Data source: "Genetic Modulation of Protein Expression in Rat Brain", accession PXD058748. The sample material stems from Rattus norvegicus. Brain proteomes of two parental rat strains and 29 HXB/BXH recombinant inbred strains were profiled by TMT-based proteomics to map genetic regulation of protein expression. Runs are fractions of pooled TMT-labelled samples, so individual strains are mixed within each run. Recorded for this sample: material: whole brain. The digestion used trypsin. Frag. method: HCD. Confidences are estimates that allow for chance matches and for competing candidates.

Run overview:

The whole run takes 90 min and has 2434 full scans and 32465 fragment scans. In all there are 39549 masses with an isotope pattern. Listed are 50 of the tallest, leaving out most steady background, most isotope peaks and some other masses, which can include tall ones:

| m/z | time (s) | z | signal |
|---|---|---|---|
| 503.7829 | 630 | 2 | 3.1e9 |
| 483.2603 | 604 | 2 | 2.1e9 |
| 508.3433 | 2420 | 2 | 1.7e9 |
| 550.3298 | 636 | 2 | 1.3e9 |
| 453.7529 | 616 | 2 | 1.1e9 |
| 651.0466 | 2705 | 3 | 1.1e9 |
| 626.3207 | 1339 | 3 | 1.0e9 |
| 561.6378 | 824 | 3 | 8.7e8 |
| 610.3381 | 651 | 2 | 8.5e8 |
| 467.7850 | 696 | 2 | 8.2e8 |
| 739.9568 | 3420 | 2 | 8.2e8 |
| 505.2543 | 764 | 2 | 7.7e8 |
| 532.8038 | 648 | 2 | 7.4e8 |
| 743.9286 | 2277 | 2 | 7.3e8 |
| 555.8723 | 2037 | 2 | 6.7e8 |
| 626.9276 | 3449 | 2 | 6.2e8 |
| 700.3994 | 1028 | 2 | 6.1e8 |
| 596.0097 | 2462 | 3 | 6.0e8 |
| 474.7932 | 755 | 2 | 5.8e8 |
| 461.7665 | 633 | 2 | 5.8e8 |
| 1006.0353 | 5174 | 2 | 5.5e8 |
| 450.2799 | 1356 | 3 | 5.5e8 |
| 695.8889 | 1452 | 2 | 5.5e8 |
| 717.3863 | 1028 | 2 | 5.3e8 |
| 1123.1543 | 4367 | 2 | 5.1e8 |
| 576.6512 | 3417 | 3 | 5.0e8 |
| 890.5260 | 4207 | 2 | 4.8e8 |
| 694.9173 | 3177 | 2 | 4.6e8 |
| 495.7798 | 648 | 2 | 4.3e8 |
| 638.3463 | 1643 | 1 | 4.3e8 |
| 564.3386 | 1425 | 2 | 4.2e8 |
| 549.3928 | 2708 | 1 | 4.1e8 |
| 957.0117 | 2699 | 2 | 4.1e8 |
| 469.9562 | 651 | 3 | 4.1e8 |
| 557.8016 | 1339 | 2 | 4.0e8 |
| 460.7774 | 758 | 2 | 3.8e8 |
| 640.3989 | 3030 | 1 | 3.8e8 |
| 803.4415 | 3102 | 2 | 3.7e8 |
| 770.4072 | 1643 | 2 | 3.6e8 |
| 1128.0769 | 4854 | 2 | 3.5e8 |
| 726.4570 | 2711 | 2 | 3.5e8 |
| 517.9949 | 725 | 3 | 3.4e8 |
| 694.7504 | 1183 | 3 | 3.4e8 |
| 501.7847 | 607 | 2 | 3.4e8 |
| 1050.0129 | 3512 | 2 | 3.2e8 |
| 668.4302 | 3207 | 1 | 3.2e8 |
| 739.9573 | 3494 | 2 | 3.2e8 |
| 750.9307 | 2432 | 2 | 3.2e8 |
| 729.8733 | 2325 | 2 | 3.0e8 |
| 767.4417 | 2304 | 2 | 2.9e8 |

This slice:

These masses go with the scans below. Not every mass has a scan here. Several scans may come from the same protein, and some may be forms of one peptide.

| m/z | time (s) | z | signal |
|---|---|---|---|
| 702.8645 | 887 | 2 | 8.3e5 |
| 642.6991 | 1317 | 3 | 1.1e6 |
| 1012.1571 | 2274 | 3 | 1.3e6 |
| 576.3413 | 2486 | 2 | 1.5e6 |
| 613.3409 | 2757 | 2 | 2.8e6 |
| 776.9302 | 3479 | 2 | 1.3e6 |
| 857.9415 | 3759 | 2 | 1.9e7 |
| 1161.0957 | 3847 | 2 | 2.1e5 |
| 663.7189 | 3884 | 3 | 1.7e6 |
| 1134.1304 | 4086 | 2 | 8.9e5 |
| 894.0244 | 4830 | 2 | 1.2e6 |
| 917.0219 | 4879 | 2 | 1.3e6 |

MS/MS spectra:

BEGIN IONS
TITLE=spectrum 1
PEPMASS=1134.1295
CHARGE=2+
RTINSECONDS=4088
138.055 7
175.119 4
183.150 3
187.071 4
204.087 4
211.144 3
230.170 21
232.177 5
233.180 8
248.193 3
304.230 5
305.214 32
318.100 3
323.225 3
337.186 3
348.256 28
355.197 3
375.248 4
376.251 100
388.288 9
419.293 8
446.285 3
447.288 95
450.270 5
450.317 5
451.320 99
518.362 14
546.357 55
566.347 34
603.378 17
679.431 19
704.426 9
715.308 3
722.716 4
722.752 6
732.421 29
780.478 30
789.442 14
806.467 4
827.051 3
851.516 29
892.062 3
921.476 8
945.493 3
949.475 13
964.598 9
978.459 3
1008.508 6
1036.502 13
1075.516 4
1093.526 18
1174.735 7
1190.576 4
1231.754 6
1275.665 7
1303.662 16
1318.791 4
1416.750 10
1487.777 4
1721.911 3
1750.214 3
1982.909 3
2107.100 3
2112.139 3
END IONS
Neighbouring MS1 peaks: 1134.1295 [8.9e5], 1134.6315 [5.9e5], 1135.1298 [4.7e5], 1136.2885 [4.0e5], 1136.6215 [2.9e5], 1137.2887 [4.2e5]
Best candidate: [TMTpro]-AAVGEGC[Carbamidomethyl]SGPLLATLDK[TMTpro]
Probability: 99%
From: Fucose kinase (Fcsk, A0ABK0LNN2)
Fragment matches: 183.150 [PL-CO internal] | 187.071 [GE internal] | 211.144 [PL internal] | 305.214 [whole tag] | 348.256 [a1] | 355.197 [SGPL internal] | 376.251 [b1] | 419.293 [a2] | 447.288 [b2] | 451.320 [y1] | 518.362 [a3] | 546.357 [b3] | 566.347 [y2] | 603.378 [b4] | 679.431 [y3] | 704.426 [a5] | 732.421 [b5] | 780.478 [y4] | 789.442 [b6] | 851.516 [y5] | 921.476 [a7] | 949.475 [b7] | 964.598 [y6] | 1008.508 [a8] | 1036.502 [b8] | 1075.516 [b9-H2O] | 1093.526 [b9] | 1174.735 [y8] | 1190.576 [b10] | 1231.754 [y9] | 1275.665 [a11] | 1303.662 [b11] | 1318.791 [y10] | 1416.750 [b12] | 1487.777 [b13] | 1721.911 [y14]

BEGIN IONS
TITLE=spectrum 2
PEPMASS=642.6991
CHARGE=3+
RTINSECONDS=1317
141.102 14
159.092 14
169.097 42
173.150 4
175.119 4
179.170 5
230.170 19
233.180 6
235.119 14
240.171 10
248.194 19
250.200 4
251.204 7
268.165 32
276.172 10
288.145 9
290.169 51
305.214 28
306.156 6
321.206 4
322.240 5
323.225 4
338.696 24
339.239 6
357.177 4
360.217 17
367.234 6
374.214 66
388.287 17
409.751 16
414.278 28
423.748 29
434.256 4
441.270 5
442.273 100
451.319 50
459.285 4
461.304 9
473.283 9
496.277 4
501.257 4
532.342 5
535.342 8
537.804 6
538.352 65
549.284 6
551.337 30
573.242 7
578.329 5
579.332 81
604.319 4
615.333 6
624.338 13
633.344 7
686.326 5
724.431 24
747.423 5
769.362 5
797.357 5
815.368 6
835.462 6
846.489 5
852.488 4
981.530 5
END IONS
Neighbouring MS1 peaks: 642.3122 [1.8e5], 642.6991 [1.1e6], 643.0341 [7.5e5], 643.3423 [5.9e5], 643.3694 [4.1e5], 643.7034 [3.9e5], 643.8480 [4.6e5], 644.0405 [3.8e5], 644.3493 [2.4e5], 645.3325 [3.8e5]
Best candidate: [TMTpro]-HHPAVVEQWSK[TMTpro]
Probability: 99%
From: Ral GTPase-activating protein subunit beta (Ralgapb, P86410)
Fragment matches: 141.102 [PA-CO internal] | 159.092 [immonium W] | 169.097 [PA internal] | 235.119 [HP internal] | 268.165 [PAV internal] | 290.169 [b2++] | 305.214 [whole tag] | 306.156 [HPA internal] | 338.696 [b3++] | 357.177 [VEQ internal] | 367.234 [PAVV internal] | 374.214 [b4++] | 414.278 [a1] | 423.748 [b5++] | 442.273 [b1] | 451.319 [y1] | 473.283 [b6++] | 496.277 [PAVVE internal] | 537.804 [b7++] | 538.352 [y2] | 551.337 [a2] | 579.332 [b2] | 624.338 [PAVVEQ internal] | 724.431 [y3] | 747.423 [b4] | 835.462 [y4-NH3] | 846.489 [b5] | 852.488 [y4] | 981.530 [y5]

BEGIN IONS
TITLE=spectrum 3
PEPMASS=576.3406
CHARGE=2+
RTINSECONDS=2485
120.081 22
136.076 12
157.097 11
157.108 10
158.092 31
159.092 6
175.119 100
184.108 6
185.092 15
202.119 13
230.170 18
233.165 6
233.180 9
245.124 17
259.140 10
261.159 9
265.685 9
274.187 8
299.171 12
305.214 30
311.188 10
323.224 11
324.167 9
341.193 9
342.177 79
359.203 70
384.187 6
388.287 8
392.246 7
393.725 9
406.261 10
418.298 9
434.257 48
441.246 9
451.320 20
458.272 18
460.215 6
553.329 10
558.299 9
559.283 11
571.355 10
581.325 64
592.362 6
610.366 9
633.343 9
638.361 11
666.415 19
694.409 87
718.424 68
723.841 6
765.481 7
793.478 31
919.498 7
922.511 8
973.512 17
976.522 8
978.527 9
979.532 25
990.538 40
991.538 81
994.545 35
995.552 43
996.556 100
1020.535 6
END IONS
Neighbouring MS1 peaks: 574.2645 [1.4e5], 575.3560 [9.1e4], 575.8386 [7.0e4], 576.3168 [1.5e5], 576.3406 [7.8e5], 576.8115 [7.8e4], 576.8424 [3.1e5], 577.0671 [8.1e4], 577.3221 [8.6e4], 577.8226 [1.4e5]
Best candidate: [TMTpro]-EFLVPSR
Probability: 98%
From: Aspartate--tRNA ligase, mitochondrial (Dars2, Q3KRD0)
Fragment matches: 120.081 [immonium F] | 157.097 [PS-CO internal] | 157.108 [y1-H2O] | 158.092 [y1-NH3] | 175.119 [y1] | 185.092 [PS internal] | 233.165 [FL-CO internal] | 245.124 [y2-NH3] | 261.159 [FL internal] | 305.214 [whole tag] | 341.193 [y3-H2O] | 342.177 [y3-NH3] | 359.203 [y3] | 406.261 [a1] | 434.257 [b1] | 441.246 [y4-NH3] | 458.272 [y4] | 553.329 [a2] | 571.355 [y5] | 581.325 [b2] | 666.415 [a3] | 694.409 [b3] | 718.424 [y6] | 765.481 [a4] | 793.478 [b4]

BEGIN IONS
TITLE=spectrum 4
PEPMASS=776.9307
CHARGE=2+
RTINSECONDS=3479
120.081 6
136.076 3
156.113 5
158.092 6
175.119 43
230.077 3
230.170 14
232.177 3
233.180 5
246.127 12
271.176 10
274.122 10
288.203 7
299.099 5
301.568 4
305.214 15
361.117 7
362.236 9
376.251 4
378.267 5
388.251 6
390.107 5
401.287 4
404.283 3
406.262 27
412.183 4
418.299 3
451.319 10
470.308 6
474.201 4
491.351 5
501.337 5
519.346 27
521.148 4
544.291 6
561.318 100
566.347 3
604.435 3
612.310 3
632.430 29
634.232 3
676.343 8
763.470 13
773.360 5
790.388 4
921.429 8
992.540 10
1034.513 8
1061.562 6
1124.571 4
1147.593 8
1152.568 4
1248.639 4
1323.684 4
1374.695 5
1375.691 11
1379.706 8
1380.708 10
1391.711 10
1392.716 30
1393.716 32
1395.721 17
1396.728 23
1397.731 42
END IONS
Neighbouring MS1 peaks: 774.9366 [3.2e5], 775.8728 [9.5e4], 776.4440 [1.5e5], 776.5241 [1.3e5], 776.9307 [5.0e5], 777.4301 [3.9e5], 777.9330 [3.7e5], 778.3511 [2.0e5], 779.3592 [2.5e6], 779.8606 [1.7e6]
Best candidate: [TMTpro]-TIIMNDC[Carbamidomethyl]IIR
Probability: 99%
From: Dynactin subunit 5 (Dctn5, A0A8I6A5Z1)
Fragment matches: 158.092 [y1-NH3] | 175.119 [y1] | 230.077 [ND internal] | 246.127 [C[Carbamidomethyl]I-CO internal] | 271.176 [y2-NH3] | 274.122 [C[Carbamidomethyl]I internal] | 288.203 [y2] | 305.214 [whole tag] | 361.117 [MND internal] | 378.267 [a1] | 390.107 [NDC[Carbamidomethyl] internal] | 401.287 [y3] | 406.262 [b1] | 474.201 [IMND internal] | 491.351 [a2] | 501.337 [b2-H2O] | 519.346 [b2] | 521.148 [MNDC[Carbamidomethyl] internal] | 544.291 [y4-NH3] | 561.318 [y4] | 604.435 [a3] | 632.430 [b3] | 676.343 [y5] | 763.470 [b4] | 773.360 [y6-NH3] | 790.388 [y6] | 921.429 [y7] | 992.540 [b6] | 1034.513 [y8] | 1124.571 [a7] | 1147.593 [y9] | 1152.568 [b7] | 1248.639 [b8-NH3]

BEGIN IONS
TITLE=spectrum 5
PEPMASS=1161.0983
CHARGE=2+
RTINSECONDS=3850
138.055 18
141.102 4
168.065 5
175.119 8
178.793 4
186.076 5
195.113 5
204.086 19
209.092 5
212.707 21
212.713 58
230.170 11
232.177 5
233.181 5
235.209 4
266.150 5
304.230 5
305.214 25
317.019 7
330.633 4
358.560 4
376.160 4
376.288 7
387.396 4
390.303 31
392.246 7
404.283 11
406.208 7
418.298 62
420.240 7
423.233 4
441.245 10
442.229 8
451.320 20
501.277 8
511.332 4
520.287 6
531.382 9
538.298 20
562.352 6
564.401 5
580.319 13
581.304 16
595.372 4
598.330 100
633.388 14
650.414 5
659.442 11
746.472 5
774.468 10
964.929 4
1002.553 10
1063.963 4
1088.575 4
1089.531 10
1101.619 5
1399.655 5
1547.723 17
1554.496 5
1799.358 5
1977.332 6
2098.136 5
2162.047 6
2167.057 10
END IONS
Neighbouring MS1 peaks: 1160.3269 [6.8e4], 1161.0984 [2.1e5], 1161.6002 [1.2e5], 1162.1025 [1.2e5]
Best candidate: [TMTpro]-LLQDNNVMFNTEPPAGTR
Probability: 99%
From: RBR-type E3 ubiquitin transferase (Rnf31, E9PU29)
Fragment matches: 175.119 [y1] | 195.113 [PP internal] | 266.150 [PPA internal] | 305.214 [whole tag] | 390.303 [a1] | 418.298 [b1] | 501.277 [y5] | 531.382 [b2] | 580.319 [y6-H2O] | 581.304 [y6-NH3] | 598.330 [y6] | 659.442 [b3] | 746.472 [a4] | 774.468 [b4] | 1002.553 [b6] | 1089.531 [y10] | 1101.619 [b7] | 1547.723 [y14]

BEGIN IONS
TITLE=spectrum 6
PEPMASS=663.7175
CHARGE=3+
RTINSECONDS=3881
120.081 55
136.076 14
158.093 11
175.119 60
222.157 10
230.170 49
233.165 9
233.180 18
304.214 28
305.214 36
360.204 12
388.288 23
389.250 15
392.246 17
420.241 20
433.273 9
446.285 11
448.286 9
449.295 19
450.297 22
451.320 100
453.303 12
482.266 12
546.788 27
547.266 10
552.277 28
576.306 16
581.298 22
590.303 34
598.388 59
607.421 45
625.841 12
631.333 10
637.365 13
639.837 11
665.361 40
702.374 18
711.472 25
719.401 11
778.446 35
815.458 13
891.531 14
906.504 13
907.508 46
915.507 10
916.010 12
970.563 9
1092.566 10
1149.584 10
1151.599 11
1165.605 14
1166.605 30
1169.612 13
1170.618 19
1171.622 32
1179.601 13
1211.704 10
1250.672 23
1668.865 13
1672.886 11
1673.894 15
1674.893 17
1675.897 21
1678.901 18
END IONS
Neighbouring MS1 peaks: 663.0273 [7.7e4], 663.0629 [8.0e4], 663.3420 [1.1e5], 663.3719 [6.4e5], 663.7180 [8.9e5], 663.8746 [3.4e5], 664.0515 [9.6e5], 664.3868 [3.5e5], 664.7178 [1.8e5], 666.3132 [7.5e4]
Best candidate: [TMTpro]-REEIMESVLFK[TMTpro]
Probability: 99%
From: Ataxin 2 (Atxn2, A0A8I5ZRB2)
Fragment matches: 120.081 [immonium F] | 305.214 [whole tag] | 360.204 [b3++] | 451.320 [y1] | 482.266 [b5++] | 546.788 [b6++] | 581.298 [b7-H2O++] | 590.303 [b7++] | 598.388 [y2] | 639.837 [b8++] | 702.374 [b3-NH3] | 711.472 [y3] | 719.401 [b3] | 815.458 [b4-NH3] | 1092.566 [b6] | 1151.599 [a7] | 1179.601 [b7]

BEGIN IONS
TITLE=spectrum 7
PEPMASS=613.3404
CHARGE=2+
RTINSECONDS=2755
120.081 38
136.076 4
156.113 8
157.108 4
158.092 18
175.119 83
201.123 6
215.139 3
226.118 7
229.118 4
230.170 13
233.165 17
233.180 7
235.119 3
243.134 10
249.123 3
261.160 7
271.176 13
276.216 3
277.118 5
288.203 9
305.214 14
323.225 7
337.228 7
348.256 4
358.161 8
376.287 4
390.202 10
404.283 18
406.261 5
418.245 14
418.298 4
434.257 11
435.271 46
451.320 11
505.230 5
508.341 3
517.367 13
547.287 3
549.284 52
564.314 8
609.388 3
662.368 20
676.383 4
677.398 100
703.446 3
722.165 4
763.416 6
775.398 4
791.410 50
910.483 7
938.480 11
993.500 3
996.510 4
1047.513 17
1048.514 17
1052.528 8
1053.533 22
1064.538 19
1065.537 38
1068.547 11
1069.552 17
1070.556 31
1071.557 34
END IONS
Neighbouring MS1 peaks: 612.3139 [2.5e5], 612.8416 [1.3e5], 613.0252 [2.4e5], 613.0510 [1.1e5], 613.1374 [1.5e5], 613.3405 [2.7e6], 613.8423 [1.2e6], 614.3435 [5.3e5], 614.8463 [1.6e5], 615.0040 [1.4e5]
Best candidate: [TMTpro]-EDIEFIR
Probability: 85%
Not ruled out: [TMTpro]-EDLEFIR (15%)
From: Aspartate--tRNA ligase, mitochondrial (Dars2, Q3KRD0)
Fragment matches under the best match: 120.081 [immonium F] | 157.108 [y1-H2O] | 158.092 [y1-NH3] | 175.119 [y1] | 201.123 [DI-CO internal] | 215.139 [IE-CO internal] | 229.118 [DI internal] | 233.165 [FI-CO internal] | 243.134 [IE internal] | 249.123 [EF-CO internal] | 261.160 [FI internal] | 271.176 [y2-NH3] | 277.118 [EF internal] | 288.203 [y2] | 305.214 [whole tag] | 358.161 [DIE internal] | 390.202 [IEF internal] | 406.261 [a1] | 418.245 [y3-NH3] | 434.257 [b1] | 435.271 [y3] | 505.230 [DIEF internal] | 547.287 [y4-NH3] | 549.284 [b2] | 564.314 [y4] | 662.368 [b3] | 677.398 [y5] | 763.416 [a4] | 775.398 [y6-NH3] | 791.410 [b4] | 910.483 [a5] | 938.480 [b5]

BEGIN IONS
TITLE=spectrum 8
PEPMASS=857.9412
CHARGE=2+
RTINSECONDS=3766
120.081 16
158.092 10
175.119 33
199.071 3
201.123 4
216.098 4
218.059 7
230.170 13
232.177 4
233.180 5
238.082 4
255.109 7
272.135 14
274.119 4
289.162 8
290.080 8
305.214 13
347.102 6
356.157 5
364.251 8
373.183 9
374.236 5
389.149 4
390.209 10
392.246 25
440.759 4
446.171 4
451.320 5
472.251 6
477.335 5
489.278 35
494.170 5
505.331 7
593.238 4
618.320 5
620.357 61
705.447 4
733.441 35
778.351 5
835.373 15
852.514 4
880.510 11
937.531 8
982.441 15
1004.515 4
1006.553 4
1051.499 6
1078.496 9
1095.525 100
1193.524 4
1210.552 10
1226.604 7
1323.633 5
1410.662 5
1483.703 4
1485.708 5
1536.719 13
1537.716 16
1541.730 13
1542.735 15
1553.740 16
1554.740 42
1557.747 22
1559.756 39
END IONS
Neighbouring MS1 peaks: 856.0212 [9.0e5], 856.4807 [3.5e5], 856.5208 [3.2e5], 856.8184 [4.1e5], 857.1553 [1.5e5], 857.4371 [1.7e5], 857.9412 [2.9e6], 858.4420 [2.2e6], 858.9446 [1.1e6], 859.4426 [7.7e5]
Best candidate: [TMTpro]-SLDLFGC[Carbamidomethyl]EVTNR
Probability: 99%
From: Acidic leucine-rich nuclear phosphoprotein 32 family member B (Anp32b, Q9EST6)
Fragment matches: 120.081 [immonium F] | 158.092 [y1-NH3] | 175.119 [y1] | 201.123 [VT internal] | 216.098 [TN internal] | 218.059 [GC[Carbamidomethyl] internal] | 272.135 [y2-NH3] | 289.162 [y2] | 290.080 [C[Carbamidomethyl]E internal] | 305.214 [whole tag] | 347.102 [GC[Carbamidomethyl]E internal] | 364.251 [a1] | 373.183 [y3-NH3] | 389.149 [C[Carbamidomethyl]EV internal] | 390.209 [y3] | 392.246 [b1] | 446.171 [GC[Carbamidomethyl]EV internal] | 472.251 [y4-NH3] | 477.335 [a2] | 489.278 [y4] | 494.170 [FGC[Carbamidomethyl]E internal] | 505.331 [b2] | 618.320 [y5] | 620.357 [b3] | 705.447 [a4] | 733.441 [b4] | 778.351 [y6] | 835.373 [y7] | 852.514 [a5] | 880.510 [b5] | 937.531 [b6] | 982.441 [y8] | 1078.496 [y9-NH3] | 1095.525 [y9] | 1193.524 [y10-NH3] | 1210.552 [y10] | 1226.604 [b8] | 1323.633 [y11]

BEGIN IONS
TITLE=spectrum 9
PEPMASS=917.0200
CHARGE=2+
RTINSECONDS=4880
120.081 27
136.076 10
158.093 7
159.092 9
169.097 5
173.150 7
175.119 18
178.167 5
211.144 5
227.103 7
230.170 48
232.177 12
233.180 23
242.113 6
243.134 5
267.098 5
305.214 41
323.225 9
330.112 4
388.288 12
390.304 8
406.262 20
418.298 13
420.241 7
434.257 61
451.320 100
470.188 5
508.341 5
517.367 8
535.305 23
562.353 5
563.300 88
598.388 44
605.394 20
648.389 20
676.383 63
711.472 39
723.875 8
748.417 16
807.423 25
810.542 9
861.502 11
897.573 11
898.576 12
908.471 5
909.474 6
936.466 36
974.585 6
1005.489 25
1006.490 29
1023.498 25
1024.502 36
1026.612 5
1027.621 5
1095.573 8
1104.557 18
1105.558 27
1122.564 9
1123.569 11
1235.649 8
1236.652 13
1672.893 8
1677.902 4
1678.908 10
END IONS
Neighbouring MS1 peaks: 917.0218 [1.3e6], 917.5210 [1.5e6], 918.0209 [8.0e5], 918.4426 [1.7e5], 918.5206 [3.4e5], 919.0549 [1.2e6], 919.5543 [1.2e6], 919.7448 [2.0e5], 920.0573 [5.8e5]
Against scan 6, the neutral mass is about 156.11 Da lighter. Recurring here: that scan's y1, y2 and y3. Shifted by that mass: that scan's b3 to 563.300 (b2 here), b6 to 936.466 (b5 here), b7 to 1023.498 (b6 here).
Best candidate: [TMTpro]-EEIMESVLFK[TMTpro]
Probability: 99%
From: Ataxin 2 (Atxn2, A0A8I5ZRB2)
Fragment matches: 120.081 [immonium F] | 243.134 [EI internal] | 305.214 [whole tag] | 406.262 [a1] | 434.257 [b1] | 451.320 [y1] | 535.305 [a2] | 563.300 [b2] | 598.388 [y2] | 648.389 [a3] | 676.383 [b3] | 711.472 [y3] | 807.423 [b4] | 810.542 [y4] | 897.573 [y5] | 898.576 [y5 isotope] | 908.471 [a5] | 936.466 [b5] | 1005.489 [b6-H2O] | 1006.490 [b6-H2O isotope] | 1023.498 [b6] | 1026.612 [y6] | 1027.621 [y6 isotope] | 1104.557 [b7-H2O] | 1122.564 [b7] | 1123.569 [b7 isotope] | 1235.649 [b8]

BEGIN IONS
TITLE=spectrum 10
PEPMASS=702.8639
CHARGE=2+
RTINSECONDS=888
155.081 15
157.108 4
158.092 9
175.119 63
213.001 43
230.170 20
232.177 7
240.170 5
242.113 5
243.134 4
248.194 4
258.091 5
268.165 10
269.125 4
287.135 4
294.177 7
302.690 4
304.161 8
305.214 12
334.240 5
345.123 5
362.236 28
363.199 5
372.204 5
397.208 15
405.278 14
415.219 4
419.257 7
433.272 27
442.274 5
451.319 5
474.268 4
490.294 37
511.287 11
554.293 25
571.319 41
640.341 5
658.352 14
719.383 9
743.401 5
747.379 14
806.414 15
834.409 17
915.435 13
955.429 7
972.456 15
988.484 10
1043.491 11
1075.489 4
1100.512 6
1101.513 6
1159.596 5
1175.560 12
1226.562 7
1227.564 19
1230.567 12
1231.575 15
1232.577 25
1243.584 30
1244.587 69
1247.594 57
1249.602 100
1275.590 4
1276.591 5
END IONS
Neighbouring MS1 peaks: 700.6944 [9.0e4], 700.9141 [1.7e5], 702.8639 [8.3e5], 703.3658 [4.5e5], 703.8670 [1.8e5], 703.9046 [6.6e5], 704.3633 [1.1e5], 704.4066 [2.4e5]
Best candidate: [TMTpro]-GAGPC[Carbamidomethyl]SPGLER
Probability: 99%
From: Inositol-trisphosphate 3-kinase A (Itpka, P17105)
Fragment matches: 157.108 [y1-H2O] | 158.092 [y1-NH3] | 175.119 [y1] | 242.113 [SPG internal] | 268.165 [PGL internal] | 287.135 [y2-NH3] | 304.161 [y2] | 305.214 [whole tag] | 334.240 [a1] | 345.123 [PC[Carbamidomethyl]S internal] | 362.236 [b1] | 397.208 [PGLE internal] | 405.278 [a2] | 433.272 [b2] | 474.268 [y4] | 490.294 [b3] | 554.293 [y5-NH3] | 571.319 [y5] | 640.341 [y6-H2O] | 658.352 [y6] | 719.383 [a5] | 747.379 [b5] | 806.414 [a6] | 834.409 [b6] | 915.435 [y8] | 955.429 [y9-NH3] | 972.456 [y9] | 988.484 [b8] | 1043.491 [y10]

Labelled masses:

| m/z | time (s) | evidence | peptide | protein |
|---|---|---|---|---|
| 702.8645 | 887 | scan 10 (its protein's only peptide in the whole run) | [TMTpro]-GAGPC[Carbamidomethyl]SPGLER | Itpka (rests on one peptide) |
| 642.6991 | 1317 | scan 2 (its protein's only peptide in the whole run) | [TMTpro]-HHPAVVEQWSK[TMTpro] | Ralgapb (rests on one peptide) |
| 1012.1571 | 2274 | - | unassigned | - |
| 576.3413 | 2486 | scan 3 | [TMTpro]-EFLVPSR | Dars2 |
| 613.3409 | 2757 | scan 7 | [TMTpro]-EDIEFIR | Dars2 |
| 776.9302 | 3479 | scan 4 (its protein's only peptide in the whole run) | [TMTpro]-TIIMNDC[Carbamidomethyl]IIR | Dctn5 (rests on one peptide) |
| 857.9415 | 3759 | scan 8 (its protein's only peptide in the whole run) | [TMTpro]-SLDLFGC[Carbamidomethyl]EVTNR | Anp32b (rests on one peptide) |
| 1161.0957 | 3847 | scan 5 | [TMTpro]-LLQDNNVMFNTEPPAGTR | Rnf31 |
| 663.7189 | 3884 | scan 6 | [TMTpro]-REEIMESVLFK[TMTpro] | Atxn2 |
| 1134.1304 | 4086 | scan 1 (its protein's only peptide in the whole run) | [TMTpro]-AAVGEGC[Carbamidomethyl]SGPLLATLDK[TMTpro] | Fcsk (rests on one peptide) |
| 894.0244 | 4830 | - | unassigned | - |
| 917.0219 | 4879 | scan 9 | [TMTpro]-EEIMESVLFK[TMTpro] | Atxn2 |

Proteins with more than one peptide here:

- Scans 3 and 7: 2 peptides of Aspartate--tRNA ligase, mitochondrial (Dars2, Q3KRD0). These scans cover residues 224-230 and 381-387 of its 652 residues.
- Scans 6 and 9: 2 peptides of Ataxin 2 (Atxn2, A0A8I5ZRB2). These scans cover residues 422-432 of its 1417 residues.